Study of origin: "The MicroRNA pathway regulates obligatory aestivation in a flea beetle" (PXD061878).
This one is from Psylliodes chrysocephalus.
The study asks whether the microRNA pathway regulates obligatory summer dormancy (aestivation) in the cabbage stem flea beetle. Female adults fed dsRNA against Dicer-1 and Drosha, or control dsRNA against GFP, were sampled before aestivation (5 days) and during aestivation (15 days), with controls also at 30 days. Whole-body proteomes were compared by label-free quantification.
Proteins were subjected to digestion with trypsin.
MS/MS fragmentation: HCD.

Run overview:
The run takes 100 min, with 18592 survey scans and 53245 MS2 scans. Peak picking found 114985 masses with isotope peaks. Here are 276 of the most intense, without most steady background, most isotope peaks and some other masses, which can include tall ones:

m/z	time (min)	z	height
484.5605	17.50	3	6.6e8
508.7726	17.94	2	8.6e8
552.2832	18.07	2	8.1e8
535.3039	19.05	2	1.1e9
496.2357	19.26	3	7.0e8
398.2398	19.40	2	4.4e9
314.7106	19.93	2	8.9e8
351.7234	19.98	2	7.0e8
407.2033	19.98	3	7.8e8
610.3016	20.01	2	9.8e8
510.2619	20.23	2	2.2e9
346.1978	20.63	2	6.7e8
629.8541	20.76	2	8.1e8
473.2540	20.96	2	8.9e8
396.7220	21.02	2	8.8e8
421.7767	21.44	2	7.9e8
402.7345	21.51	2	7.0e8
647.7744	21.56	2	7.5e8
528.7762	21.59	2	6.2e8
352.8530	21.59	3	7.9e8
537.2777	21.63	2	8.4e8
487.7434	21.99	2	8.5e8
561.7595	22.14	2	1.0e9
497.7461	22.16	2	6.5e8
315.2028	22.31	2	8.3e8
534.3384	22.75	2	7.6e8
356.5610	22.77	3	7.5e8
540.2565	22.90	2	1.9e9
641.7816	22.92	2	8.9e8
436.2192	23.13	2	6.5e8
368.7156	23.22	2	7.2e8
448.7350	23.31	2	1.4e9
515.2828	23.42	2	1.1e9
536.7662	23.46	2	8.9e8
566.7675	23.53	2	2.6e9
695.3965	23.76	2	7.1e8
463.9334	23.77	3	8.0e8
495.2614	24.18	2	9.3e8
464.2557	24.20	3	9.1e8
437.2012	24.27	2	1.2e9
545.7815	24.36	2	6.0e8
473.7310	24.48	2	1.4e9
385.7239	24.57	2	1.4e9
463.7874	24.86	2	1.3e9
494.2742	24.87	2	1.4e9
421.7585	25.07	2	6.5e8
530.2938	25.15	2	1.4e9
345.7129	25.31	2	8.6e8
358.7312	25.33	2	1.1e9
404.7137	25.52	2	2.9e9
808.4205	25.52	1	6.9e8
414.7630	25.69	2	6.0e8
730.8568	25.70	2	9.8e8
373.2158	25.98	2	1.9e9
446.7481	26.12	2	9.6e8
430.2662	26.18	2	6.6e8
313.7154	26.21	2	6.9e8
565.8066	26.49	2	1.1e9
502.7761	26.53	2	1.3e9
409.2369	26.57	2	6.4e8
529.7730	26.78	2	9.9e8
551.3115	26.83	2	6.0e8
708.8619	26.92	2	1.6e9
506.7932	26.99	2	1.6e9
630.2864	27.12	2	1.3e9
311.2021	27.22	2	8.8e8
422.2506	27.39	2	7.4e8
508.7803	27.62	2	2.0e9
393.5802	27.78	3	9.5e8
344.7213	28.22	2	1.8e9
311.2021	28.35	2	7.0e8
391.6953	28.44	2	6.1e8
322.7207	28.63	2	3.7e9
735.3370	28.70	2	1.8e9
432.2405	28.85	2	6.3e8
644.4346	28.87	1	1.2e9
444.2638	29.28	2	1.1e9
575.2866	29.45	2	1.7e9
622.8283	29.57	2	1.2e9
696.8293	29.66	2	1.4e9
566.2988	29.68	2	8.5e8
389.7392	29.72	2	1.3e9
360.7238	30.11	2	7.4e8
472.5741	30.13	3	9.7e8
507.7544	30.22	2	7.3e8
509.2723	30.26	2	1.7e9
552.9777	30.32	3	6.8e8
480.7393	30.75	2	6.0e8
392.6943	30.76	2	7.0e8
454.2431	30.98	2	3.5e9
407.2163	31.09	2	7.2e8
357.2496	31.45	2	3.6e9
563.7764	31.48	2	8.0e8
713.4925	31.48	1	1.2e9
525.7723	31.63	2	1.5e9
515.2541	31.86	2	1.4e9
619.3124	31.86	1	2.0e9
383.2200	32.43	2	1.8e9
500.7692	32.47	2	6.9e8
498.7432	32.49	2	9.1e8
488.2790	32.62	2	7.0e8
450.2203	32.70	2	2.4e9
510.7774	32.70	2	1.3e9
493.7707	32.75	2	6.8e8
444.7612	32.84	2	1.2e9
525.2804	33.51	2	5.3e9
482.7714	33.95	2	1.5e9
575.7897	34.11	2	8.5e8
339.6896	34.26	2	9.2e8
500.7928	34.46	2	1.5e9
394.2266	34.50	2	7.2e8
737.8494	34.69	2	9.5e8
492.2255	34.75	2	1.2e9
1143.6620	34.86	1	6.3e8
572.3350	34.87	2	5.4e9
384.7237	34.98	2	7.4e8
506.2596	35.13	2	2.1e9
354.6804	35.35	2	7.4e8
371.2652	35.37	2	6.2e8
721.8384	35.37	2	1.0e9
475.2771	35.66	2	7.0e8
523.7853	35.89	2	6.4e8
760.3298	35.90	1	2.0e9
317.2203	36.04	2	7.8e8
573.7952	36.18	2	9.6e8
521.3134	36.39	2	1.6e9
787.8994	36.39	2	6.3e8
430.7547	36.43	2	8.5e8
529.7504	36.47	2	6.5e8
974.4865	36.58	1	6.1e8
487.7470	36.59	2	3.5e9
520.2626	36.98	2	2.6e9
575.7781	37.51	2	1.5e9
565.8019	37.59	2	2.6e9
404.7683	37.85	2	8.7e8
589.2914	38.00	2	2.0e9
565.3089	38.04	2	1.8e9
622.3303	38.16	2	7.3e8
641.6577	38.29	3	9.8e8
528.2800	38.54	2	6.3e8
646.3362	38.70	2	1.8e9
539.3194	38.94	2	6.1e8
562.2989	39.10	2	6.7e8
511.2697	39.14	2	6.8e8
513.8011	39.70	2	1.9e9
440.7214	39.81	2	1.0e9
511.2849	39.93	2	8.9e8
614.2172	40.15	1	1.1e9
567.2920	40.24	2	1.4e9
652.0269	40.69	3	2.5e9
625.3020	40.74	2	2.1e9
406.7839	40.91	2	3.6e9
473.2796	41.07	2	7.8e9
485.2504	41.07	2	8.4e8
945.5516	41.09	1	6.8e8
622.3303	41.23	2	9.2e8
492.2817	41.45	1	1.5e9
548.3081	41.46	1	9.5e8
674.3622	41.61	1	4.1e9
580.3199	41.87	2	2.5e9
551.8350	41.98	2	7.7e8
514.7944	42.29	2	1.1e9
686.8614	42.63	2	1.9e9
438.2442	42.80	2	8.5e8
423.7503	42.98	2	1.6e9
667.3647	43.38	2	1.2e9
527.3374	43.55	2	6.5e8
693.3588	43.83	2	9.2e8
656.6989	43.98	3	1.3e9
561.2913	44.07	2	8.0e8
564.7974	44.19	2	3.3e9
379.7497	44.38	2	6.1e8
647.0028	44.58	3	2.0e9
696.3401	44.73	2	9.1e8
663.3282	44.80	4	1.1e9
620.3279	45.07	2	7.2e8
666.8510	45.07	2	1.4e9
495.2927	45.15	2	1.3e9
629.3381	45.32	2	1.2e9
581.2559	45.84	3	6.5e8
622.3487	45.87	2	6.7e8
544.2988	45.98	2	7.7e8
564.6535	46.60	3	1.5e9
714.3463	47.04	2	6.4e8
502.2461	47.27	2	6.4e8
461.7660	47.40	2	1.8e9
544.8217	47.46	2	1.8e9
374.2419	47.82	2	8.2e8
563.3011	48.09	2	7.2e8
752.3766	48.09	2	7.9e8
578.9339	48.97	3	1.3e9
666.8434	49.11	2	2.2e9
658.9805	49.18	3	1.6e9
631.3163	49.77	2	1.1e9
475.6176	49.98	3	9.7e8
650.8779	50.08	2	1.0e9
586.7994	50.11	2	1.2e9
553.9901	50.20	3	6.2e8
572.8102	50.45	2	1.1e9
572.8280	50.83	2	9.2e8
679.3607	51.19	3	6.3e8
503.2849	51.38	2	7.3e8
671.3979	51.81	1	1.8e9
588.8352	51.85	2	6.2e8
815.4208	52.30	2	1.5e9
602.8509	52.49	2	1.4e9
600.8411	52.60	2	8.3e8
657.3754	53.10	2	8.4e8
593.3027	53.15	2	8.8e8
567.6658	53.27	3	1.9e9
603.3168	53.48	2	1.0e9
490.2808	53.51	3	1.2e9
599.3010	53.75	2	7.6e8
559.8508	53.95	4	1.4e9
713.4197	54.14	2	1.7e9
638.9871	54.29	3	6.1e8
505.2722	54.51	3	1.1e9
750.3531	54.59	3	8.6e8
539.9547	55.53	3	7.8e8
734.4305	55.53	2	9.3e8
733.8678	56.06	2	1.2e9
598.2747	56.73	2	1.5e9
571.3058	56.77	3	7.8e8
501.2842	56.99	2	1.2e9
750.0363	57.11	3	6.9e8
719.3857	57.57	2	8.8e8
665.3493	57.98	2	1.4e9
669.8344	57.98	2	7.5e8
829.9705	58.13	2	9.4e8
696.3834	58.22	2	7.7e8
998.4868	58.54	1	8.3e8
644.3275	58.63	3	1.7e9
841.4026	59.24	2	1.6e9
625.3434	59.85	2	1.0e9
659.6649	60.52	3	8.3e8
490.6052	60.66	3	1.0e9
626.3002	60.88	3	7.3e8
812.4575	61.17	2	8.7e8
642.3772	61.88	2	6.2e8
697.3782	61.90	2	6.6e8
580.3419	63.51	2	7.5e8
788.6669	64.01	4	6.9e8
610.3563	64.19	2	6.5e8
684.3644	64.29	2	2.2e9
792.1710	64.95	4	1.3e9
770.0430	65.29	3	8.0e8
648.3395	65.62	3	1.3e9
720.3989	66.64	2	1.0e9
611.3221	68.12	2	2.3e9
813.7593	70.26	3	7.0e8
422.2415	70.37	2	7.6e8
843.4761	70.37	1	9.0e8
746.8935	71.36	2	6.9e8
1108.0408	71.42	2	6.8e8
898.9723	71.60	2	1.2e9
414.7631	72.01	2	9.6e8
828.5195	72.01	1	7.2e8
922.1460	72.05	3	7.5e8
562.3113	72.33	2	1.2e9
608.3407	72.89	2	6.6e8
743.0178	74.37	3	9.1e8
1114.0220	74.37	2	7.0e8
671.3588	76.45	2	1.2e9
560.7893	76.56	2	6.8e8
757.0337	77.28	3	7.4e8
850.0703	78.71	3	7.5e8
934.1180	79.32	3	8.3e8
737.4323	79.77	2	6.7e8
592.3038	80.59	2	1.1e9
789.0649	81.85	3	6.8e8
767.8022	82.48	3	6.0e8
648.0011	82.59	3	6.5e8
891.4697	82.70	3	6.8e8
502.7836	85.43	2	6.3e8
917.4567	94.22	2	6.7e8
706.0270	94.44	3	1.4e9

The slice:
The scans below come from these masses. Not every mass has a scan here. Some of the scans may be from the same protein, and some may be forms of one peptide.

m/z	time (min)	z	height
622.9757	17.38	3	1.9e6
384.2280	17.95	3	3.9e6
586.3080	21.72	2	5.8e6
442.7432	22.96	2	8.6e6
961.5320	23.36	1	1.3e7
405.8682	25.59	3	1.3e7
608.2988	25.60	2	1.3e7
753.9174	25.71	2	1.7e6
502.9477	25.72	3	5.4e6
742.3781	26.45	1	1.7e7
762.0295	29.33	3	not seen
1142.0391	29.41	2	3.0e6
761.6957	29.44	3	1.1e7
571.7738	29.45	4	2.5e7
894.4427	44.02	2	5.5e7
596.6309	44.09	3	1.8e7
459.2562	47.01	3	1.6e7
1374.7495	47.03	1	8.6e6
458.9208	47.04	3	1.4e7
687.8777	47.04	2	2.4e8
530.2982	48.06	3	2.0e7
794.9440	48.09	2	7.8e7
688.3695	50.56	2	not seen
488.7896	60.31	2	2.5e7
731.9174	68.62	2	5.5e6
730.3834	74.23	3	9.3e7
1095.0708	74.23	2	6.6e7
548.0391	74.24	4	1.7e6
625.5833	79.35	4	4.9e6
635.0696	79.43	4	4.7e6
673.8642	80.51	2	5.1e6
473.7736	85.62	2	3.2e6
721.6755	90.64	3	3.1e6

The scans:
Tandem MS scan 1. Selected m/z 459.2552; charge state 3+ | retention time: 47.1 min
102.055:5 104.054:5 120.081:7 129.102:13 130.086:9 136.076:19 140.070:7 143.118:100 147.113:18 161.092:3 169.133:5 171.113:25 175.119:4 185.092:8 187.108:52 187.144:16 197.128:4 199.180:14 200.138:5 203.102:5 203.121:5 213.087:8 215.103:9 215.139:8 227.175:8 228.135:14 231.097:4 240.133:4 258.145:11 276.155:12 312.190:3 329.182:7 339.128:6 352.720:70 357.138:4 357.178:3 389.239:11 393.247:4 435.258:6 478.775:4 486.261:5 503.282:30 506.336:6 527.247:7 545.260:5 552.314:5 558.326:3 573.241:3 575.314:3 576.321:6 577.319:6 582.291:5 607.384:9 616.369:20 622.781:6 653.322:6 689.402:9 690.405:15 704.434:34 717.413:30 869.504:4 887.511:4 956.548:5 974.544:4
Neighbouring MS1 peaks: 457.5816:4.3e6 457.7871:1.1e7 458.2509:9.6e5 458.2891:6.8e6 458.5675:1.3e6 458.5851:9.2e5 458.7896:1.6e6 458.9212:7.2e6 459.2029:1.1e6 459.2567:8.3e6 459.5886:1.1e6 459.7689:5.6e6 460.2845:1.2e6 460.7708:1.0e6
Putative peptide: GIETSGLTLNLEK picked at isotope +1 [very strong, 99%]
Protein: Dihydrolipoyl dehydrogenase (PSYICH_LOCUS2886, A0A9P0G820)
Peaks accounted for: [(102.055, "E immonium"), (129.102, "y1-H2O"), (130.086, "y1-NH3"), (143.118, "a2"), (147.113, "y1"), (171.113, "b2"), (187.144, "int LT-CO"), (197.128, "int LT-H2O"), (200.138, "int LN-CO"), (203.102, "int ET-CO"), (213.087, "int ET-H2O"), (215.139, "int LT"), (228.135, "int LN"), (231.097, "int ET"), (258.145, "y2-H2O"), (276.155, "y2"), (329.182, "int TLN"), (357.178, "int NLE"), (389.239, "y3"), (435.258, "y8-H2O 2+"), (478.775, "y9-H2O 2+"), (503.282, "y4"), (527.247, "b6-H2O"), (545.260, "b6"), (616.369, "y5"), (717.413, "y6"), (869.504, "y8-H2O"), (887.511, "y8"), (956.548, "y9-H2O"), (974.544, "y9")]

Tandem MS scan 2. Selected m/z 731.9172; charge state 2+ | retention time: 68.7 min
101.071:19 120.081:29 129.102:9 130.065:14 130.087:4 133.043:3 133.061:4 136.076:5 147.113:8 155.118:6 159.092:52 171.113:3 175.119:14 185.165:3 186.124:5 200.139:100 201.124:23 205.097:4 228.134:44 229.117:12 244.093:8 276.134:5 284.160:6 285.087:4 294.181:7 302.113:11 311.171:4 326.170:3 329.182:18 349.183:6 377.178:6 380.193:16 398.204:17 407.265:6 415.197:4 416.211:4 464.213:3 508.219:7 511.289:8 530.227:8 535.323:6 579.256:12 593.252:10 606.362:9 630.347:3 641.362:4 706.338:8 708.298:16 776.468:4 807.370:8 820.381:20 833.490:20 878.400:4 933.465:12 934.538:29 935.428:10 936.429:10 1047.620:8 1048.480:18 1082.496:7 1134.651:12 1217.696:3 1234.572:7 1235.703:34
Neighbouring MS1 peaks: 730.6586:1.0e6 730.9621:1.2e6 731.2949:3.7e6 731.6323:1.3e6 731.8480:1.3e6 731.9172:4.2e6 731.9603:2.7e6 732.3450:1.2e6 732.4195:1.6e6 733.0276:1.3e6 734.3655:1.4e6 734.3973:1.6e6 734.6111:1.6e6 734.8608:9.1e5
Putative peptide: (+57.02)-AVTSLTGGIAQLFK [moderate, 70%]
Protein: Dihydrolipoyl dehydrogenase (PSYICH_LOCUS2886, A0A9P0G820), if the peptide is right
Peaks accounted for: [(101.071, "a1"), (120.081, "F immonium"), (129.102, "y1-H2O"), (130.087, "y1-NH3"), (147.113, "y1"), (171.113, "int GI"), (200.139, "a2"), (201.124, "int VT"), (228.134, "b2"), (294.181, "y2"), (311.171, "b3-H2O"), (329.182, "b3"), (398.204, "b4-H2O"), (407.265, "y3"), (416.211, "b4"), (511.289, "b5-H2O"), (535.323, "y4"), (606.362, "y5"), (630.347, "b6"), (776.468, "y7"), (833.490, "y8"), (934.538, "y9"), (1047.620, "y10"), (1134.651, "y11"), (1217.696, "y12-H2O"), (1235.703, "y12")]

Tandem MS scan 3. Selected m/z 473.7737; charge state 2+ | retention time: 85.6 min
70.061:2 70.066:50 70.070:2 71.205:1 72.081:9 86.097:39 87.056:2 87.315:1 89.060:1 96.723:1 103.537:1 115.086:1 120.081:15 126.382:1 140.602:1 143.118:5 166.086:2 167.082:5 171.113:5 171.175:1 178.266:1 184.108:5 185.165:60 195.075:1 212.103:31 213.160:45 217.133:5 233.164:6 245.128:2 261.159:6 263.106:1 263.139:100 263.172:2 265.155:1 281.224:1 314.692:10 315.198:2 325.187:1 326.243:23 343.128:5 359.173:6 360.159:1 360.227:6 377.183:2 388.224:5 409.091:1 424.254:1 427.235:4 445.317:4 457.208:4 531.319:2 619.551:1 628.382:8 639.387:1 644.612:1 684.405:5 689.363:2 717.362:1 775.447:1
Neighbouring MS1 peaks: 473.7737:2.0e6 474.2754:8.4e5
Putative peptide: LVLFPNPF [strong, 95%]
Protein: Methenyltetrahydrofolate synthase domain-containing protein (PSYICH_LOCUS15540, A0A9P0GL22)
Peaks accounted for: [(70.066, "P immonium"), (72.081, "V immonium"), (86.097, "L/I immonium"), (87.056, "N immonium"), (120.081, "F immonium"), (166.086, "y1"), (184.108, "int PN-CO"), (185.165, "a2"), (212.103, "int PN"), (213.160, "b2"), (233.164, "int LF-CO"), (245.128, "y2-H2O"), (261.159, "int LF"), (263.139, "y2"), (326.243, "b3"), (359.173, "y3-H2O"), (360.159, "y3-NH3"), (360.227, "int VLF"), (377.183, "y3"), (457.208, "y4-NH3"), (684.405, "b6"), (717.362, "y6-NH3")]

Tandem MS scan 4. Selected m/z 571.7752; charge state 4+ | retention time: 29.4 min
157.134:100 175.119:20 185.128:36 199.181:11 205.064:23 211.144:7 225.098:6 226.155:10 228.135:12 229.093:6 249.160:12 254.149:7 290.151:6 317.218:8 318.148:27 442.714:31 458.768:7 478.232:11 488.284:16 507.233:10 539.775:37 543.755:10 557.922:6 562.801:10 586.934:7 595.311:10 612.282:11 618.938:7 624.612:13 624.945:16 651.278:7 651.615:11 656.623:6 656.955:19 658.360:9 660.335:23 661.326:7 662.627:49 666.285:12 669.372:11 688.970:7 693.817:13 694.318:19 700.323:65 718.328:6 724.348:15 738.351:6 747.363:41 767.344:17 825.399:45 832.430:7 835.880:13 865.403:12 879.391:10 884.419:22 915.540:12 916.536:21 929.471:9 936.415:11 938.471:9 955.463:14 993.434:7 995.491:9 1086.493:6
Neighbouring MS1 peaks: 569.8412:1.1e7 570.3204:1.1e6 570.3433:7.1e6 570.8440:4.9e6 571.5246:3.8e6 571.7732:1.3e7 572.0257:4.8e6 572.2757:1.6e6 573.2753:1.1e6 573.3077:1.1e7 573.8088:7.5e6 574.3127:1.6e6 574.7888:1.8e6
Putative peptide: ALLNNSHFYHMAHSGDLAER picked at isotope +1 [very strong, 99%]
Protein: Dihydrolipoyl dehydrogenase (PSYICH_LOCUS2886, A0A9P0G820)
Peaks accounted for: [(157.134, "a2"), (175.119, "y1"), (185.128, "b2"), (225.098, "int SH"), (228.135, "int LN"), (229.093, "int NN"), (442.714, "y8 2+"), (478.232, "y9 2+"), (488.284, "y4"), (543.755, "y10 2+"), (595.311, "b6-H2O"), (612.282, "y11 2+"), (624.612, "y16 3+"), (624.945, "y16 3+ iso1"), (660.335, "y6"), (662.627, "y17 3+"), (693.817, "y12 2+"), (694.318, "y12 2+ iso1"), (700.323, "b12 2+"), (747.363, "y7"), (767.344, "y13 2+"), (835.880, "y14 2+"), (879.391, "y15 2+"), (884.419, "y8"), (936.415, "y16 2+"), (955.463, "y9"), (993.434, "y17 2+"), (1086.493, "y10")]

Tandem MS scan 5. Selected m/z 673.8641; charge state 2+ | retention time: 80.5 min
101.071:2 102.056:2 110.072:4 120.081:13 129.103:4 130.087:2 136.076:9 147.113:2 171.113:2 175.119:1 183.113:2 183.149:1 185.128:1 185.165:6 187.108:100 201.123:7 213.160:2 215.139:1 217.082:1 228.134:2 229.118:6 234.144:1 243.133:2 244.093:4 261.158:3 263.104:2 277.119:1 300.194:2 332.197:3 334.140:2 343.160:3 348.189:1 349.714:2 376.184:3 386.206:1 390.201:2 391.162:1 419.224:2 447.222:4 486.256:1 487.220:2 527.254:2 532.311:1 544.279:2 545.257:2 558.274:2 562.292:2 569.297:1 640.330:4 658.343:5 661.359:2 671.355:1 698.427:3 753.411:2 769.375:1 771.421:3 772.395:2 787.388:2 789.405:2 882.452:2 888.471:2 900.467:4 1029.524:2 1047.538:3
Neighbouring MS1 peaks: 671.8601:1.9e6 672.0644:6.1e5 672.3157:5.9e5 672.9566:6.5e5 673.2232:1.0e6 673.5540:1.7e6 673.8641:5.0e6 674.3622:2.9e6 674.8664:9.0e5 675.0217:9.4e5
Putative peptide: LGSEVTAIEFLPA [very strong, 99%]
Protein: Dihydrolipoyl dehydrogenase (PSYICH_LOCUS2886, A0A9P0G820)
Peaks accounted for: [(102.056, "E immonium"), (120.081, "F immonium"), (171.113, "b2"), (183.113, "int VT-H2O"), (185.128, "int AI"), (187.108, "y2"), (201.123, "int VT"), (215.139, "int IE-CO"), (217.082, "int SE"), (229.118, "int EV"), (243.133, "int IE"), (261.158, "int FL"), (277.119, "int EF"), (300.194, "y3"), (390.201, "int IEF"), (486.256, "b5"), (569.297, "b6-H2O"), (640.330, "b7-H2O"), (658.343, "b7"), (753.411, "b8-H2O"), (771.421, "b8"), (882.452, "b9-H2O"), (900.467, "b9"), (1029.524, "b10-H2O"), (1047.538, "b10")]

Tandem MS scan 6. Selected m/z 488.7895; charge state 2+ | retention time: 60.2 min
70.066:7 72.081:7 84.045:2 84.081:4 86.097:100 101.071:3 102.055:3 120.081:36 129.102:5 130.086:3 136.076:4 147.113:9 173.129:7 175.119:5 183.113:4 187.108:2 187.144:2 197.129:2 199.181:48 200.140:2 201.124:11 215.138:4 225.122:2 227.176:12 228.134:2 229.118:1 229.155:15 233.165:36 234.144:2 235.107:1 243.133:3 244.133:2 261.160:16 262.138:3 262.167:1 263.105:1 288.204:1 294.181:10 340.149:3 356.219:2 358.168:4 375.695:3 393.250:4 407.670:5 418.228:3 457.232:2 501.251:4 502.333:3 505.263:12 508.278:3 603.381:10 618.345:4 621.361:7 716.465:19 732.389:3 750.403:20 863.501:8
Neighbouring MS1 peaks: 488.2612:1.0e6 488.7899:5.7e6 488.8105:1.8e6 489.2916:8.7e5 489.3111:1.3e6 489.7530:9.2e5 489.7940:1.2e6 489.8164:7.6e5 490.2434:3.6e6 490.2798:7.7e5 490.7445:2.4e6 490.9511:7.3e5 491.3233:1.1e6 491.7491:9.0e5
Putative peptide: LLELDVFK [very strong, 99%]
Protein: Methenyltetrahydrofolate synthase domain-containing protein (PSYICH_LOCUS15540, A0A9P0GL22)
Peaks accounted for: [(72.081, "V immonium"), (84.045, "E-H2O immonium"), (84.081, "K-NH3 immonium"), (86.097, "L/I immonium"), (102.055, "E immonium"), (120.081, "F immonium"), (129.102, "y1-H2O"), (130.086, "y1-NH3"), (147.113, "y1"), (199.181, "a2"), (201.124, "int LD-CO"), (215.138, "int LE-CO"), (225.122, "int LE-H2O"), (227.176, "b2"), (229.118, "int LD"), (243.133, "int LE"), (294.181, "y2"), (356.219, "b3"), (393.250, "y3"), (457.232, "int ELDV"), (508.278, "y4"), (621.361, "y5"), (732.389, "y6-H2O"), (750.403, "y6")]

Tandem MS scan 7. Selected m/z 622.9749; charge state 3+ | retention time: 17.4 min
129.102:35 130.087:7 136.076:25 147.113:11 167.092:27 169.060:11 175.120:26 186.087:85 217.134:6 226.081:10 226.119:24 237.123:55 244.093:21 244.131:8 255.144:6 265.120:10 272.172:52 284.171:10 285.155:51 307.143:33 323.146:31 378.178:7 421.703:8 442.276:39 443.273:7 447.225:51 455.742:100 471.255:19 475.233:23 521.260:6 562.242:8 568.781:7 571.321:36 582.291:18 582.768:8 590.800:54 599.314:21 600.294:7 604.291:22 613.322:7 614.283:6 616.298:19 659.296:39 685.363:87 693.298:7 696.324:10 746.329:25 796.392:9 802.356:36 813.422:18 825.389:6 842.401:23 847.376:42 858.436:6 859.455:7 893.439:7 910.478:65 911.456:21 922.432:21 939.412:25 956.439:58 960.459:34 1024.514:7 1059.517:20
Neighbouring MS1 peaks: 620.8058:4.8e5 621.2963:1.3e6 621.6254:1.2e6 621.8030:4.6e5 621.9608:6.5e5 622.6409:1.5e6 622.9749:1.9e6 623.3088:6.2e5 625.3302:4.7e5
Putative peptide: KDQVQNENPQNEGIPR picked at isotope +1 [very strong, 99%]
Protein: Methenyltetrahydrofolate synthase domain-containing protein (PSYICH_LOCUS15540, A0A9P0GL22)
Peaks accounted for: [(175.120, "y1"), (226.119, "b2-H2O"), (244.093, "int DQ"), (244.131, "b2"), (255.144, "y2-NH3"), (272.172, "y2"), (421.703, "b7 2+"), (442.276, "y4"), (447.225, "y8-NH3 2+"), (455.742, "y8 2+"), (471.255, "b4"), (568.781, "y10-NH3 2+"), (571.321, "y5"), (582.291, "b5-NH3"), (582.768, "b10-NH3 2+"), (599.314, "b5"), (685.363, "y6"), (696.324, "b6-NH3"), (796.392, "y7-NH3"), (813.422, "y7"), (825.389, "b7-NH3"), (842.401, "b7"), (893.439, "y8-NH3"), (910.478, "y8"), (939.412, "b8-NH3"), (956.439, "b8"), (1024.514, "y9")]

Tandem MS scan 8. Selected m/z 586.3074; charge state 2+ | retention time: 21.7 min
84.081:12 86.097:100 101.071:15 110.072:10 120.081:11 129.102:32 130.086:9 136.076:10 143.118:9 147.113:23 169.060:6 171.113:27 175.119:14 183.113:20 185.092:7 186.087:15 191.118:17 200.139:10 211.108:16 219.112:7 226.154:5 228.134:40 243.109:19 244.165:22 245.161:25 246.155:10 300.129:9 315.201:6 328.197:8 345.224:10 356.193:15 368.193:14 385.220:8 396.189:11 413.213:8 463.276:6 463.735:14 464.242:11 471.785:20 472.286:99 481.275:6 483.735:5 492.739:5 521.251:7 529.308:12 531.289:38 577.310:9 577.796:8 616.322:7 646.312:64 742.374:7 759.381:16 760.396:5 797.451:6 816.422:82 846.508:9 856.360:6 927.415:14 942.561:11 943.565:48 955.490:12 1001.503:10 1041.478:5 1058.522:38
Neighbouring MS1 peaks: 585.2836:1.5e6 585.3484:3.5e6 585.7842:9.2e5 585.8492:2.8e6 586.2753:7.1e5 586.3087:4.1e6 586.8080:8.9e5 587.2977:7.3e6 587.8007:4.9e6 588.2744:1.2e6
Putative peptide: IGGQGIDGEVAR [very strong, 99%]
Protein: Dihydrolipoyl dehydrogenase (PSYICH_LOCUS2886, A0A9P0G820)
Peaks accounted for: [(86.097, "L/I immonium"), (101.071, "Q immonium"), (143.118, "a2"), (171.113, "b2"), (175.119, "y1"), (186.087, "int GQ"), (200.139, "a3"), (228.134, "b3"), (243.109, "int GGQ"), (246.155, "y2"), (300.129, "int GGQG"), (328.197, "y3-NH3"), (345.224, "y3"), (356.193, "b4"), (385.220, "a5"), (396.189, "b5-NH3"), (413.213, "b5"), (463.735, "y9-H2O 2+"), (492.739, "y10-NH3 2+"), (521.251, "y11-NH3 2+"), (531.289, "y5"), (577.796, "parent-NH3 2+"), (646.312, "y6"), (742.374, "y7-NH3"), (816.422, "y8"), (1001.503, "y10"), (1058.522, "y11")]

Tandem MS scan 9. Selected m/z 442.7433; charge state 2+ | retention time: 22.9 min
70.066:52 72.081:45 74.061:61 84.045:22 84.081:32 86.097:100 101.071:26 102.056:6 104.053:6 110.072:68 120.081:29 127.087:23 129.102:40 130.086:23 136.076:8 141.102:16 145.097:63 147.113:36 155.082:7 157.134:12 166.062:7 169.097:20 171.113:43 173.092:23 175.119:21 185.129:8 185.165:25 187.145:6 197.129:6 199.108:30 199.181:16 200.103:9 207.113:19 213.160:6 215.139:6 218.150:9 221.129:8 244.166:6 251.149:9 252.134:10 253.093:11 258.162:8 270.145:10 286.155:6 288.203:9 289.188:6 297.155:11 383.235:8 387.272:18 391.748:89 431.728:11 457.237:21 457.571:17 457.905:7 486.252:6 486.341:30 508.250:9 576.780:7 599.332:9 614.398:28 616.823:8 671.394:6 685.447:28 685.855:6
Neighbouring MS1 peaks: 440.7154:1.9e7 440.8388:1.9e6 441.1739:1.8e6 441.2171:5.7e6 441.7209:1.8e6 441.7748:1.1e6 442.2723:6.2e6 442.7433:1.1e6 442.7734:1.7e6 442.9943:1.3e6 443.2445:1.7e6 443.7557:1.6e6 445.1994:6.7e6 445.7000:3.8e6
Putative peptide: VWLHMAK [strong, 95%]
Protein: Methenyltetrahydrofolate synthase domain-containing protein (PSYICH_LOCUS15540, A0A9P0GL22)
Peaks accounted for: [(72.081, "V immonium"), (84.081, "K-NH3 immonium"), (86.097, "L/I immonium"), (104.053, "M immonium"), (110.072, "H immonium"), (129.102, "y1-H2O"), (130.086, "y1-NH3"), (147.113, "y1"), (218.150, "y2"), (258.162, "a2"), (286.155, "b2"), (486.252, "y4"), (599.332, "y5")]
Probably mixed in: TPAQVVLR, 2+, precursor 442.27. Ions: y1 175.119, b2 199.108, b3 270.145, y2 288.203, y3 387.272, y4 486.341, y5 614.398

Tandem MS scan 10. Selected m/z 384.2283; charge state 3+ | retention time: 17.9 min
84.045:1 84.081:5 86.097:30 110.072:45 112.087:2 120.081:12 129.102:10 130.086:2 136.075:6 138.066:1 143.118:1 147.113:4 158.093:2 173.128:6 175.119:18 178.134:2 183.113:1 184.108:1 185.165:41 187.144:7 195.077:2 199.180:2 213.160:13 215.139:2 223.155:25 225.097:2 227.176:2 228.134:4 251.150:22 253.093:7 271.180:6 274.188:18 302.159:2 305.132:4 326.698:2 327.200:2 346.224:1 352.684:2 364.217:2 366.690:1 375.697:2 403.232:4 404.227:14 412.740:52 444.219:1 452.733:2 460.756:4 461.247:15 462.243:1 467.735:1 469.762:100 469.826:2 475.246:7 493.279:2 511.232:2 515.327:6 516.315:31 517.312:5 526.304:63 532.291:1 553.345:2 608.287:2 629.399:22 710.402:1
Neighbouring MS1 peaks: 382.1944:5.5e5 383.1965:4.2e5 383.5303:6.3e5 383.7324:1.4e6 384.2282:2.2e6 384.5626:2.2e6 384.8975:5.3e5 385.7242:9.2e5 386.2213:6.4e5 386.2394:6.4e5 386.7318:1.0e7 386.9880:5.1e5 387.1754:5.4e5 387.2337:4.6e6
Putative peptide: VLNPGERPIR [strong, 90%]
Protein: Methenyltetrahydrofolate synthase domain-containing protein (PSYICH_LOCUS15540, A0A9P0GL22)
Peaks accounted for: [(84.045, "E-H2O immonium"), (86.097, "L/I immonium"), (112.087, "R-NH3 immonium"), (158.093, "y1-NH3"), (175.119, "y1"), (185.165, "a2"), (213.160, "b2"), (228.134, "int LN"), (271.180, "y4 2+"), (326.698, "y5-H2O 2+"), (327.200, "b3"), (364.217, "y6 2+"), (404.227, "y7-NH3 2+"), (412.740, "y7 2+"), (460.756, "y8-H2O 2+"), (461.247, "y8-NH3 2+"), (469.762, "y8 2+"), (526.304, "y9 2+")]

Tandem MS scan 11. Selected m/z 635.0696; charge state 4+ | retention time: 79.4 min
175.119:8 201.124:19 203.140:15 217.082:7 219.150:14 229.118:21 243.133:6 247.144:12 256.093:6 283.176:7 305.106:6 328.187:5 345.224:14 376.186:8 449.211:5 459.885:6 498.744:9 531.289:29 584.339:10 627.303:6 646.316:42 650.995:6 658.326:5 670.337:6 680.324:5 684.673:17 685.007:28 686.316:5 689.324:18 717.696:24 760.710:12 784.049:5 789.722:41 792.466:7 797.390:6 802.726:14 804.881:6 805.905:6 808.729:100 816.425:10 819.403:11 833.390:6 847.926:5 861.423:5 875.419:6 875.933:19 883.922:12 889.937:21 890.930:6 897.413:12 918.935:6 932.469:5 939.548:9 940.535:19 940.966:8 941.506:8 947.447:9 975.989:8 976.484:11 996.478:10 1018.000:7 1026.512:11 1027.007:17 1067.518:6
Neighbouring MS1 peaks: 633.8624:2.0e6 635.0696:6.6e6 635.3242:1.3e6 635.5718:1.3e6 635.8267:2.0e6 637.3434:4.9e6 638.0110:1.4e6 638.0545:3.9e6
Putative peptide: unidentified

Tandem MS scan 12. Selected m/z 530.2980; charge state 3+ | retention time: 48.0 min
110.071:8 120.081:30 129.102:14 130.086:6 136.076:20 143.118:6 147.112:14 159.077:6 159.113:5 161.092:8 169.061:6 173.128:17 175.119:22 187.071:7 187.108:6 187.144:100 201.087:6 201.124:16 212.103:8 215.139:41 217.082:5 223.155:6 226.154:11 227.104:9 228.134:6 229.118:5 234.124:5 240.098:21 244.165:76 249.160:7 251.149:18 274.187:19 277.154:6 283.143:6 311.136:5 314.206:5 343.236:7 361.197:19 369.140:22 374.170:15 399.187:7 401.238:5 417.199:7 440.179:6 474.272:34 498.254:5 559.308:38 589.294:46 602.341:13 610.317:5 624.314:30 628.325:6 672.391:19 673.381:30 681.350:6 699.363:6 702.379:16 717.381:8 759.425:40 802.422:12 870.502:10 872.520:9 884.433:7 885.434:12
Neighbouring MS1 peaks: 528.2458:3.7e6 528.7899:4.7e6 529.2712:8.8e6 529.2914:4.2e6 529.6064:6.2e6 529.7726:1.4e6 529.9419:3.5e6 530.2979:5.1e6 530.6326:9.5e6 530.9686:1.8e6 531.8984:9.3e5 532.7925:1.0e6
Putative peptide: TIVSSTGALSLSEVPK [very strong, 99%]
Protein: Dihydrolipoyl dehydrogenase (PSYICH_LOCUS2886, A0A9P0G820)
Peaks accounted for: [(129.102, "y1-H2O"), (130.086, "y1-NH3"), (147.112, "y1"), (187.144, "a2"), (215.139, "b2"), (226.154, "y2-H2O"), (244.165, "y2"), (314.206, "b3"), (343.236, "y3"), (401.238, "b4"), (417.199, "int SLSE"), (559.308, "y5"), (628.325, "b7-H2O"), (672.391, "y6"), (699.363, "b8-H2O"), (717.381, "b8"), (759.425, "y7")]
Probably mixed in: LHPEFPYIDAEVR, 3+, precursor 529.27. Ions: y1 175.119, b2 251.149, y2 274.187, y5 589.294, b5 624.314, y6 702.379, b7 884.433

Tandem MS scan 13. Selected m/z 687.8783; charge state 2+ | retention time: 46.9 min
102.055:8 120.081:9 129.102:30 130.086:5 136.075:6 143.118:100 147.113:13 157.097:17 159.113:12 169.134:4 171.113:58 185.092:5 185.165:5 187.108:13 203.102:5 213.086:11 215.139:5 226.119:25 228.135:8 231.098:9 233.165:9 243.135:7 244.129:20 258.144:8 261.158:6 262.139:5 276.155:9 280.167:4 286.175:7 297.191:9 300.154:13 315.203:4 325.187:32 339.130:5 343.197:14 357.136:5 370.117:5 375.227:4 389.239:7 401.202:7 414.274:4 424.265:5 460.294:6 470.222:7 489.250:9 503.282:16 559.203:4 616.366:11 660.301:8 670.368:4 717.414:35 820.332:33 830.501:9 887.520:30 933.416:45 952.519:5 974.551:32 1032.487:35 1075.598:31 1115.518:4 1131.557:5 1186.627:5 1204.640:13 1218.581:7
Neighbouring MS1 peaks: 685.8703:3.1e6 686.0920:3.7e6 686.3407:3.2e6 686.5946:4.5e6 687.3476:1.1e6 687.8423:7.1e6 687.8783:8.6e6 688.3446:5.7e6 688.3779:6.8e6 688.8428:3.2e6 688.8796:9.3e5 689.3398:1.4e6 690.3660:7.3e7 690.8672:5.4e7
Putative peptide: GIETSGLTLNLEK [very strong, 99%]
Protein: Dihydrolipoyl dehydrogenase (PSYICH_LOCUS2886, A0A9P0G820)
Peaks accounted for: [(102.055, "E immonium"), (129.102, "y1-H2O"), (130.086, "y1-NH3"), (143.118, "a2"), (147.113, "y1"), (171.113, "b2"), (203.102, "int ET-CO"), (213.086, "int ET-H2O"), (215.139, "int LT"), (228.135, "int LN"), (231.098, "int ET"), (243.135, "int IE"), (258.144, "y2-H2O"), (276.155, "y2"), (300.154, "b3"), (389.239, "y3"), (401.202, "b4"), (470.222, "b5-H2O"), (503.282, "y4"), (616.366, "y5"), (717.414, "y6"), (830.501, "y7"), (887.520, "y8"), (974.551, "y9"), (1075.598, "y10"), (1186.627, "y11-H2O"), (1204.640, "y11")]

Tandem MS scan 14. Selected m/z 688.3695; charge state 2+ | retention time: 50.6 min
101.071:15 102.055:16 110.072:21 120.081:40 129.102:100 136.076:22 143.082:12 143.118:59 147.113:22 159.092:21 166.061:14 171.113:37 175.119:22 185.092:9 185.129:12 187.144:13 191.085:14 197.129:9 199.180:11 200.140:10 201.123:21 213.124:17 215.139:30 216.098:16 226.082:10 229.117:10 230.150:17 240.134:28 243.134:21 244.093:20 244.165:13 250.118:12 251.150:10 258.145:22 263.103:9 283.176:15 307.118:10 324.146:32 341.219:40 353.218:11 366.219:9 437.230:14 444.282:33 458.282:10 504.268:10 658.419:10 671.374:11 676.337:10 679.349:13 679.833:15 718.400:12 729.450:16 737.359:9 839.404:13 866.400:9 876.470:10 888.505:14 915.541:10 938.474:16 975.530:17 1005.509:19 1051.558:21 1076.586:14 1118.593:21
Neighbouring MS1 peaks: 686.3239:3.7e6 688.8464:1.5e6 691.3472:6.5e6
Relative to scan 13, the neutral mass is about 0.98 Da heavier. Shared peaks include that scan's b2 and y1. Shifted by that mass: scan 13's y4 to 504.268, y6 to 718.400, y8 to 888.505, y9 to 975.530, y10 to 1076.586.
Putative peptide: GIETSGLTLN(+0.98)LEK [strong, 95%]
Protein: Dihydrolipoyl dehydrogenase (PSYICH_LOCUS2886, A0A9P0G820)
Peaks accounted for: [(102.055, "E immonium"), (129.102, "y1-H2O"), (143.118, "a2"), (147.113, "y1"), (171.113, "b2"), (258.145, "y2-H2O"), (504.268, "y4"), (718.400, "y6"), (888.505, "y8"), (975.530, "y9"), (1076.586, "y10")]

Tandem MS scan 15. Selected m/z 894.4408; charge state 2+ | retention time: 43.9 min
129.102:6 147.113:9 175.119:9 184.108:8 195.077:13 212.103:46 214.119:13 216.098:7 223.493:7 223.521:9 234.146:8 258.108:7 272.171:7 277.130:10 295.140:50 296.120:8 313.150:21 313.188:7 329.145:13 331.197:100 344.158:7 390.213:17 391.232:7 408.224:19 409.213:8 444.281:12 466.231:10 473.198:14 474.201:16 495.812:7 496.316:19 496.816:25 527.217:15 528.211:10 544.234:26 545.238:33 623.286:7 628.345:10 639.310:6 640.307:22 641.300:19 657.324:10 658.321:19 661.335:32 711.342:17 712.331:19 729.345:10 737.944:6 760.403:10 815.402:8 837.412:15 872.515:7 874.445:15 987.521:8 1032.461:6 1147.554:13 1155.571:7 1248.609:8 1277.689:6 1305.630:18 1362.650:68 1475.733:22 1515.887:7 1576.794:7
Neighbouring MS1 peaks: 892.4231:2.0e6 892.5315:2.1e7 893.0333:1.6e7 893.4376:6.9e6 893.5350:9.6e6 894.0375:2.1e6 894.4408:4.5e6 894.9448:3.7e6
Putative peptide: NPTLGGTC(+57.02)LNVGC(+57.02)IPSK [very strong, 99%]
Protein: Dihydrolipoyl dehydrogenase (PSYICH_LOCUS2886, A0A9P0G820)
Peaks accounted for: [(129.102, "y1-H2O"), (147.113, "y1"), (184.108, "a2"), (195.077, "b2-NH3"), (212.103, "b2"), (214.119, "int NV"), (216.098, "int GGT"), (234.146, "y2"), (295.140, "b3-H2O"), (313.150, "b3"), (313.188, "y3-H2O"), (331.197, "y3"), (408.224, "b4-H2O"), (444.281, "y4"), (466.231, "b5-NH3"), (661.335, "y6"), (760.403, "y7"), (874.445, "y8"), (987.521, "y9"), (1147.554, "y10"), (1248.609, "y11"), (1305.630, "y12"), (1362.650, "y13"), (1475.733, "y14"), (1576.794, "y15")]

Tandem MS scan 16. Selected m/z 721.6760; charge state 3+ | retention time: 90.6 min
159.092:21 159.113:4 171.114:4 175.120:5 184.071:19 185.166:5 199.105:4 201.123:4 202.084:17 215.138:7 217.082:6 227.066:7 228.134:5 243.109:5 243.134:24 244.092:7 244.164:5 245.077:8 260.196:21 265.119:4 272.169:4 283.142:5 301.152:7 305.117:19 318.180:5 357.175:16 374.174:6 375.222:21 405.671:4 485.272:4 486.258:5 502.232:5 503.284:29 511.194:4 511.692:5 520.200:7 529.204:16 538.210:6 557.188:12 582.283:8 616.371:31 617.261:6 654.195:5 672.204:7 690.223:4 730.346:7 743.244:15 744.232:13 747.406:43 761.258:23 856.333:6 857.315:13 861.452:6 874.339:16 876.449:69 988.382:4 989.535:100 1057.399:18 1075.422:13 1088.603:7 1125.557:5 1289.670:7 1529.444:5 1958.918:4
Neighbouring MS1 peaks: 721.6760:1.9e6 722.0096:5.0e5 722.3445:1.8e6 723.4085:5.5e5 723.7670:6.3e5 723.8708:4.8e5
Putative peptide: EDENSDAINSVIEMIQDLK [very strong, 99%]
Protein: Methenyltetrahydrofolate synthase domain-containing protein (PSYICH_LOCUS15540, A0A9P0GL22)
Peaks accounted for: [(184.071, "int NS-H2O"), (202.084, "int NS"), (215.138, "int IE-CO"), (217.082, "a2"), (227.066, "b2-H2O"), (228.134, "int IN"), (243.134, "int IE"), (244.092, "int EN"), (245.077, "b2"), (260.196, "y2"), (283.142, "int NSV-H2O"), (301.152, "int NSV"), (357.175, "int IQD"), (374.174, "int IEM"), (375.222, "y3"), (485.272, "y4-H2O"), (486.258, "y4-NH3"), (502.232, "int EMIQ"), (503.284, "y4"), (557.188, "b5-H2O"), (616.371, "y5"), (672.204, "b6-H2O"), (690.223, "b6"), (743.244, "b7-H2O"), (744.232, "b7-NH3"), (747.406, "y6"), (761.258, "b7"), (856.333, "b8-H2O"), (857.315, "b8-NH3"), (874.339, "b8"), (876.449, "y7"), (988.382, "b9"), (989.535, "y8"), (1057.399, "b10-H2O"), (1075.422, "b10"), (1088.603, "y9"), (1289.670, "y11")]

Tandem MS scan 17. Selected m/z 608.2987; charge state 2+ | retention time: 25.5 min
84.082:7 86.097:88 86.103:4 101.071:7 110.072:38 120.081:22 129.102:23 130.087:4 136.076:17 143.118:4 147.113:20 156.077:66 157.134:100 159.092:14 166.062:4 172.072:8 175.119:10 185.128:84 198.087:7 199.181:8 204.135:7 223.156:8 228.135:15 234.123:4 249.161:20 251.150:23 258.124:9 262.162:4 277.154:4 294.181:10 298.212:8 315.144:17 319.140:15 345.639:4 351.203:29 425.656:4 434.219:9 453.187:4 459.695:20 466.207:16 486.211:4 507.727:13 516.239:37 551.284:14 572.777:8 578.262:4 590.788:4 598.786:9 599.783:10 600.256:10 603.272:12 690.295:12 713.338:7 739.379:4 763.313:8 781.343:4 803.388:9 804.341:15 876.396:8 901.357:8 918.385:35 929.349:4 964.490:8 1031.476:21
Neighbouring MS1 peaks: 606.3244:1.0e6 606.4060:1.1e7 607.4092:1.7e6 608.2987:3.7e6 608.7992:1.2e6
Putative peptide: ALLNNSHFYH [very strong, 99%]
Protein: Dihydrolipoyl dehydrogenase (PSYICH_LOCUS2886, A0A9P0G820)
Peaks accounted for: [(86.097, "L/I immonium"), (110.072, "H immonium"), (120.081, "F immonium"), (136.076, "Y immonium"), (156.077, "y1"), (157.134, "a2"), (185.128, "b2"), (228.135, "int LN"), (298.212, "b3"), (319.140, "y2"), (453.187, "int NNSH"), (459.695, "y7 2+"), (466.207, "y3"), (486.211, "int NSHF"), (507.727, "y8-NH3 2+"), (516.239, "y8 2+"), (572.777, "y9 2+"), (599.783, "parent-NH3 2+"), (603.272, "y4"), (690.295, "y5"), (804.341, "y6"), (901.357, "y7-NH3"), (918.385, "y7"), (1031.476, "y8")]

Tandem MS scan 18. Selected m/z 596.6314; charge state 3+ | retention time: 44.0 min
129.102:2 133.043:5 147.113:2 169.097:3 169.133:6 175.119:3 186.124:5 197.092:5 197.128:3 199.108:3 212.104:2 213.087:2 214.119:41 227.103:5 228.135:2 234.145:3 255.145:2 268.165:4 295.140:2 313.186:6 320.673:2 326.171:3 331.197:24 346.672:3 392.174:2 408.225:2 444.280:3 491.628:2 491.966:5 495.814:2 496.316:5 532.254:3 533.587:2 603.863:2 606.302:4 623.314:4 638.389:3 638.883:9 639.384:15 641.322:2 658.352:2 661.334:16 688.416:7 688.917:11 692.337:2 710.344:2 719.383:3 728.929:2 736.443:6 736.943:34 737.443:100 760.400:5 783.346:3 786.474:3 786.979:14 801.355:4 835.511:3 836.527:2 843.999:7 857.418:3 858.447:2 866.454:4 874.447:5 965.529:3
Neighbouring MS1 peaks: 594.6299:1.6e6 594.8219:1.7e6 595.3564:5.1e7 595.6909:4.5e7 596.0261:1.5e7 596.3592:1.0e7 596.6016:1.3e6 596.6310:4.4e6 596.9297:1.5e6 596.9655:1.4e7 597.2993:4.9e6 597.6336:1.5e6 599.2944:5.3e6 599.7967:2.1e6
The same neutral mass as scan 15, in a different charge state and at about the same time. Shared peaks include that scan's b2, y1, y2, y3, y4, y6, y7 and y8.
Putative peptide: NPTLGGTC(+57.02)LNVGC(+57.02)IPSK [very strong, 99%]
Protein: Dihydrolipoyl dehydrogenase (PSYICH_LOCUS2886, A0A9P0G820)
Peaks accounted for: [(129.102, "y1-H2O"), (133.043, "C(cam) immonium"), (147.113, "y1"), (212.104, "b2"), (234.145, "y2"), (295.140, "b3-H2O"), (313.186, "y3-H2O"), (331.197, "y3"), (408.225, "b4-H2O"), (444.280, "y4"), (623.314, "b7-H2O"), (641.322, "b7"), (661.334, "y6"), (760.400, "y7"), (783.346, "b8-H2O"), (801.355, "b8"), (857.418, "y8-NH3"), (874.447, "y8")]

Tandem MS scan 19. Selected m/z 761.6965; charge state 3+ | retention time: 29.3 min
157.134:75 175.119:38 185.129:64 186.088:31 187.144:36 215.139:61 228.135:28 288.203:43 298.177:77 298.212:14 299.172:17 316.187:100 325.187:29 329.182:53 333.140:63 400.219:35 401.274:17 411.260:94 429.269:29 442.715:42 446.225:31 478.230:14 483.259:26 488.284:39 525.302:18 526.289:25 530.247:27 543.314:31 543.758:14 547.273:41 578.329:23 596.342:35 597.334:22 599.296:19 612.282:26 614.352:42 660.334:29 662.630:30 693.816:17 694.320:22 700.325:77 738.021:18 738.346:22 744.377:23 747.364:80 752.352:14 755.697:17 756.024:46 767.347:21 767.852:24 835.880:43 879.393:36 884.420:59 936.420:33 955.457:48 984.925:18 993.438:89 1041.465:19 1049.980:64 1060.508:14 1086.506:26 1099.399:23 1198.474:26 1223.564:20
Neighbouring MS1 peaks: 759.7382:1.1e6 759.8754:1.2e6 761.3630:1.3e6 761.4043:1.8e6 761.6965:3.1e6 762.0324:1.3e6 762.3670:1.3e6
Compared with scan 17, this peptide measures about 1067.48 Da heavier. Recurring here: scan 17's b2 and b3. Shifted by that mass, divided by the ion's charge: that scan's y1 to 1223.564 (y11 here), y7 2+ to 993.438 (y17 2+ here), y8 2+ to 1049.980 (y18 2+ here).
Putative peptide: ALLNNSHFYHMAHSGDLAER [very strong, 99%]
Protein: Dihydrolipoyl dehydrogenase (PSYICH_LOCUS2886, A0A9P0G820)
Peaks accounted for: [(157.134, "a2"), (175.119, "y1"), (185.129, "b2"), (228.135, "int LN"), (298.212, "b3"), (442.715, "y8 2+"), (478.230, "y9 2+"), (488.284, "y4"), (526.289, "b5"), (543.758, "y10 2+"), (599.296, "b10 2+"), (612.282, "y11 2+"), (660.334, "y6"), (662.630, "y17 3+"), (693.816, "y12 2+"), (694.320, "y12 2+ iso1"), (700.325, "b12 2+"), (738.021, "y19 3+"), (747.364, "y7"), (755.697, "parent-H2O 3+"), (756.024, "parent-NH3 3+"), (767.347, "y13 2+"), (767.852, "y13 2+ iso1"), (835.880, "y14 2+"), (879.393, "y15 2+"), (884.420, "y8"), (936.420, "y16 2+"), (955.457, "y9"), (984.925, "y17-NH3 2+"), (993.438, "y17 2+"), (1041.465, "y18-NH3 2+"), (1049.980, "y18 2+"), (1060.508, "b9"), (1086.506, "y10"), (1223.564, "y11")]

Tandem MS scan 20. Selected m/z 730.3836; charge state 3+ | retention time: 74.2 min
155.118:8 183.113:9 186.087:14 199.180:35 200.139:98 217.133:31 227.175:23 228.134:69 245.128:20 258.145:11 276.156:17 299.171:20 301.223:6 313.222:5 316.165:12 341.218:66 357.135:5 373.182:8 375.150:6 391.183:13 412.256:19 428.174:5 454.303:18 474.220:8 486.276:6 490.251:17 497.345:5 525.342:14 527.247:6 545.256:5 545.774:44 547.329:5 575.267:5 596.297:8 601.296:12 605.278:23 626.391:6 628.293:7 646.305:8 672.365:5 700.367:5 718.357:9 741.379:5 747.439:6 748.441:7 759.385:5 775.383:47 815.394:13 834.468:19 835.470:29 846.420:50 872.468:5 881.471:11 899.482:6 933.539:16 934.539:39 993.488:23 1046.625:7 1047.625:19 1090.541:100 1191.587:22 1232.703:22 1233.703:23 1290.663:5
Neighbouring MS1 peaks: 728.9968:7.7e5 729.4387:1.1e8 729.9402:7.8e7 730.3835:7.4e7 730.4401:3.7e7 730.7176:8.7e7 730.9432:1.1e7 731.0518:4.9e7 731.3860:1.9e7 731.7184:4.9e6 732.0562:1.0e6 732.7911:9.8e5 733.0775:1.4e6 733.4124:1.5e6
Putative peptide: NILIATGSEVTPFAGIDVDEK [very strong, 99%]
Protein: Dihydrolipoyl dehydrogenase (PSYICH_LOCUS2886, A0A9P0G820)
Peaks accounted for: [(200.139, "a2"), (217.133, "int PF-CO"), (228.134, "b2"), (245.128, "int PF"), (258.145, "y2-H2O"), (276.156, "y2"), (313.222, "a3"), (316.165, "int PFA"), (341.218, "b3"), (375.150, "int TGSE"), (391.183, "y3"), (454.303, "b4"), (490.251, "y4"), (497.345, "a5"), (525.342, "b5"), (545.774, "y10 2+"), (596.297, "y11 2+"), (601.296, "int PFAGID"), (605.278, "y5"), (626.391, "b6"), (718.357, "y6"), (775.383, "y7"), (846.420, "y8"), (881.471, "b9-H2O"), (899.482, "b9"), (993.488, "y9"), (1090.541, "y10"), (1191.587, "y11"), (1290.663, "y12")]
Probably mixed in: LIGQIVSSITASLR, 2+, precursor 729.44. Ions: b2 227.175, b4 412.256, y7 747.439, y8 834.468, y9 933.539, y10 1046.625

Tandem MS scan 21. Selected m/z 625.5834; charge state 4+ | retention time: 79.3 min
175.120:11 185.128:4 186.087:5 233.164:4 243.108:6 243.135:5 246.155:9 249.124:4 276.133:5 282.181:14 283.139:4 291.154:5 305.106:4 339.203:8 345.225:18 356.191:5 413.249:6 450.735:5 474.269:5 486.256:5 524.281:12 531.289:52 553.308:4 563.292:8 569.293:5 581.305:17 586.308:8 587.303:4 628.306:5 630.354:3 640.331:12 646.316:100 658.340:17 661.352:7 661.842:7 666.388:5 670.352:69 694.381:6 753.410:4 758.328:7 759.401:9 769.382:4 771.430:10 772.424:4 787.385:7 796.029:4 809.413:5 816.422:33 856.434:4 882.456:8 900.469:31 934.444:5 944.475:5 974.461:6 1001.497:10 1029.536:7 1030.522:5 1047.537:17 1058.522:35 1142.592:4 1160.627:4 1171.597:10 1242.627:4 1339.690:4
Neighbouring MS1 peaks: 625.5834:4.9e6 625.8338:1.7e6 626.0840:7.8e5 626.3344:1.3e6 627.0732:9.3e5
Against scan 5, the neutral mass is about 1152.59 Da heavier. Shared peaks include that scan's b5, b7, b8, b9 and b10. Shifted by that mass: scan 5's y2 to 1339.690 (y14 here).
Putative peptide: LGSEVTAIEFLPAIGGQGIDGEVAR [very strong, 99%]
Protein: Dihydrolipoyl dehydrogenase (PSYICH_LOCUS2886, A0A9P0G820)
Peaks accounted for: [(175.120, "y1"), (185.128, "int AI"), (186.087, "int GQ"), (243.108, "int GGQ"), (243.135, "int IE"), (246.155, "y2"), (282.181, "int LPA"), (339.203, "int PAIG"), (345.225, "y3"), (356.191, "int IGGQ"), (474.269, "y4"), (486.256, "b5"), (524.281, "int PAIGGQ"), (531.289, "y5"), (569.293, "b6-H2O"), (586.308, "y12 2+"), (587.303, "b6"), (628.306, "y6-H2O"), (640.331, "b7-H2O"), (646.316, "y6"), (658.340, "b7"), (661.352, "y14-H2O 2+"), (661.842, "y14-NH3 2+"), (670.352, "y14 2+"), (753.410, "b8-H2O"), (759.401, "y7"), (771.430, "b8"), (816.422, "y8"), (856.434, "y17-NH3 2+"), (882.456, "b9-H2O"), (900.469, "b9"), (944.475, "y9"), (1001.497, "y10"), (1029.536, "b10-H2O"), (1047.537, "b10"), (1058.522, "y11"), (1160.627, "b11"), (1171.597, "y12"), (1242.627, "y13"), (1339.690, "y14")]

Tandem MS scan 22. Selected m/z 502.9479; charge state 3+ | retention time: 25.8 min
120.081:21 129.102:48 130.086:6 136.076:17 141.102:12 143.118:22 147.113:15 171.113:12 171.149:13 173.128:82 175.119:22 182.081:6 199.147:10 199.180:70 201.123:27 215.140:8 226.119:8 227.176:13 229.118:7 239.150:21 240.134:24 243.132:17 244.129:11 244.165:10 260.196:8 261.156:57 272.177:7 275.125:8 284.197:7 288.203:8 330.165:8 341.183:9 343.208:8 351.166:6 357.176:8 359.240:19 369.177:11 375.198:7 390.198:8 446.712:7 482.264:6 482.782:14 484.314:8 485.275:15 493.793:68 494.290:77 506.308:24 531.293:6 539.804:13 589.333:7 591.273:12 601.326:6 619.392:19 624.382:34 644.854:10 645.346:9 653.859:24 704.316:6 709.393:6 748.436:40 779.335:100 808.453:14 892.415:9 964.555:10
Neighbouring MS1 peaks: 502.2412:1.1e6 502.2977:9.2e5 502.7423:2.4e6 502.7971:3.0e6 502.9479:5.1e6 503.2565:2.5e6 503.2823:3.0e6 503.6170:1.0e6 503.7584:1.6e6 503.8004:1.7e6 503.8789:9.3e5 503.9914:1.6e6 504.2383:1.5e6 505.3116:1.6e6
Putative peptide: SIEVNPDKPLAPAR [very strong, 99%]
Protein: Methenyltetrahydrofolate synthase domain-containing protein (PSYICH_LOCUS15540, A0A9P0GL22)
Peaks accounted for: [(173.128, "a2"), (175.119, "y1"), (201.123, "b2"), (240.134, "int APA"), (330.165, "b3"), (341.183, "int PDK"), (343.208, "y3"), (482.782, "y9 2+"), (531.293, "y10-NH3 2+"), (539.804, "y10 2+"), (589.333, "y11 2+"), (624.382, "y6"), (644.854, "y12-H2O 2+"), (645.346, "y12-NH3 2+"), (653.859, "y12 2+"), (964.555, "y9")]

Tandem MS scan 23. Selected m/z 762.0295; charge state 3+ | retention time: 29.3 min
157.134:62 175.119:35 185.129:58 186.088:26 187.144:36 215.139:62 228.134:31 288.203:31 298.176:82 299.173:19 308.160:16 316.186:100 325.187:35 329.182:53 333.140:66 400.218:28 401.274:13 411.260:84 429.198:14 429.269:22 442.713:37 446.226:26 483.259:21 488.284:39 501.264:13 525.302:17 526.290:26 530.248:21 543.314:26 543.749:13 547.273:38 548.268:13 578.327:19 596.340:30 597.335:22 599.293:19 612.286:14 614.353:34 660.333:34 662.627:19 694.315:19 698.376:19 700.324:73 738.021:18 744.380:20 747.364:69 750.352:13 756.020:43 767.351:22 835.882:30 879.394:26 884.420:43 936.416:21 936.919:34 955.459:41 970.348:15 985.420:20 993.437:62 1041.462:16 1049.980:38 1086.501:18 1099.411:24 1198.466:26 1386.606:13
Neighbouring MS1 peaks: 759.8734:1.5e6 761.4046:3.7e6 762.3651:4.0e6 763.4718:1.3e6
Putative peptide: ALLNNSHFYHMAHSGDLAER picked at isotope +1 [very strong, 99%]
Protein: Dihydrolipoyl dehydrogenase (PSYICH_LOCUS2886, A0A9P0G820)
Peaks accounted for: [(157.134, "a2"), (175.119, "y1"), (185.129, "b2"), (228.134, "int LN"), (429.198, "int DLAE"), (442.713, "y8 2+"), (488.284, "y4"), (543.749, "y10 2+"), (599.293, "b10 2+"), (612.286, "y11 2+"), (660.333, "y6"), (662.627, "y17 3+"), (700.324, "b12 2+"), (738.021, "y19 3+"), (747.364, "y7"), (756.020, "parent-NH3 3+"), (767.351, "y13 2+"), (835.882, "y14 2+"), (879.394, "y15 2+"), (884.420, "y8"), (936.416, "y16 2+"), (936.919, "y16 2+ iso1"), (955.459, "y9"), (993.437, "y17 2+"), (1041.462, "y18-NH3 2+"), (1049.980, "y18 2+"), (1086.501, "y10"), (1386.606, "y12")]

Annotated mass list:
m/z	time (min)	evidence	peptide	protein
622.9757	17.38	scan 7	KDQVQNENPQNEGIPR picked at isotope +1	Methenyltetrahydrofolate synthase domain-containing protein (A0A9P0GL22)
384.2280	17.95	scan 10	VLNPGERPIR	Methenyltetrahydrofolate synthase domain-containing protein (A0A9P0GL22)
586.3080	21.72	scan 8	IGGQGIDGEVAR	Dihydrolipoyl dehydrogenase (A0A9P0G820)
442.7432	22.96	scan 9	VWLHMAK	Methenyltetrahydrofolate synthase domain-containing protein (A0A9P0GL22)
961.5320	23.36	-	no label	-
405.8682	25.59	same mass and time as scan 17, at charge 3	ALLNNSHFYH	Dihydrolipoyl dehydrogenase (A0A9P0G820)
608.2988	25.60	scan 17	ALLNNSHFYH	Dihydrolipoyl dehydrogenase (A0A9P0G820)
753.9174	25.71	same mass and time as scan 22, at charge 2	SIEVNPDKPLAPAR	Methenyltetrahydrofolate synthase domain-containing protein (A0A9P0GL22)
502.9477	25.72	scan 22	SIEVNPDKPLAPAR	Methenyltetrahydrofolate synthase domain-containing protein (A0A9P0GL22)
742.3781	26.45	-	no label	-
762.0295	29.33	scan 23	ALLNNSHFYHMAHSGDLAER picked at isotope +1	Dihydrolipoyl dehydrogenase (A0A9P0G820)
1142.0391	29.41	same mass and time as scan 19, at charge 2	ALLNNSHFYHMAHSGDLAER	Dihydrolipoyl dehydrogenase (A0A9P0G820)
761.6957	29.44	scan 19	ALLNNSHFYHMAHSGDLAER	Dihydrolipoyl dehydrogenase (A0A9P0G820)
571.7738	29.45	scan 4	ALLNNSHFYHMAHSGDLAER picked at isotope +1	Dihydrolipoyl dehydrogenase (A0A9P0G820)
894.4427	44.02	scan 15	NPTLGGTC(+57.02)LNVGC(+57.02)IPSK	Dihydrolipoyl dehydrogenase (A0A9P0G820)
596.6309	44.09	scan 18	NPTLGGTC(+57.02)LNVGC(+57.02)IPSK	Dihydrolipoyl dehydrogenase (A0A9P0G820)
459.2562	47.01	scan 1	GIETSGLTLNLEK picked at isotope +1	Dihydrolipoyl dehydrogenase (A0A9P0G820)
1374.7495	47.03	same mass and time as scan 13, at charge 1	GIETSGLTLNLEK	Dihydrolipoyl dehydrogenase (A0A9P0G820)
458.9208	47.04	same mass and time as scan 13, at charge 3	GIETSGLTLNLEK	Dihydrolipoyl dehydrogenase (A0A9P0G820)
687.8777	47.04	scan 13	GIETSGLTLNLEK	Dihydrolipoyl dehydrogenase (A0A9P0G820)
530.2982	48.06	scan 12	TIVSSTGALSLSEVPK	Dihydrolipoyl dehydrogenase (A0A9P0G820)
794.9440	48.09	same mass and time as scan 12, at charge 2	TIVSSTGALSLSEVPK	Dihydrolipoyl dehydrogenase (A0A9P0G820)
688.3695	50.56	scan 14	GIETSGLTLN(+0.98)LEK	Dihydrolipoyl dehydrogenase (A0A9P0G820)
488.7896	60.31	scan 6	LLELDVFK	Methenyltetrahydrofolate synthase domain-containing protein (A0A9P0GL22)
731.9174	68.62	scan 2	(+57.02)-AVTSLTGGIAQLFK (uncertain)	Dihydrolipoyl dehydrogenase (A0A9P0G820), if the peptide is right
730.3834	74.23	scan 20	NILIATGSEVTPFAGIDVDEK	Dihydrolipoyl dehydrogenase (A0A9P0G820)
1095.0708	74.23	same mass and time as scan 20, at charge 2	NILIATGSEVTPFAGIDVDEK	Dihydrolipoyl dehydrogenase (A0A9P0G820)
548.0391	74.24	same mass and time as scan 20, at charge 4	NILIATGSEVTPFAGIDVDEK	Dihydrolipoyl dehydrogenase (A0A9P0G820)
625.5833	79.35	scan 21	LGSEVTAIEFLPAIGGQGIDGEVAR	Dihydrolipoyl dehydrogenase (A0A9P0G820)
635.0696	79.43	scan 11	no label	-
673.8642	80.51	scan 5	LGSEVTAIEFLPA	Dihydrolipoyl dehydrogenase (A0A9P0G820)
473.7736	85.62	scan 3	LVLFPNPF	Methenyltetrahydrofolate synthase domain-containing protein (A0A9P0GL22)
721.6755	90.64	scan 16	EDENSDAINSVIEMIQDLK	Methenyltetrahydrofolate synthase domain-containing protein (A0A9P0GL22)

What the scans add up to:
- Scans 1, 4, 5, 8, 12, 13, 14, 15, 17, 18, 19, 20, 21 and 23: 9 peptides of Dihydrolipoyl dehydrogenase (PSYICH_LOCUS2886, A0A9P0G820). These scans cover residues 70-119, 175-211 and 232-256 of its 506 residues. Scan 2 may belong here too.
- Scans 3, 6, 7, 9, 10, 16 and 22: 7 peptides of Methenyltetrahydrofolate synthase domain-containing protein (PSYICH_LOCUS15540, A0A9P0GL22). These scans cover residues 25-31, 34-41, 57-64, 68-81, 262-271, 295-310 and 398-416 of its 444 residues.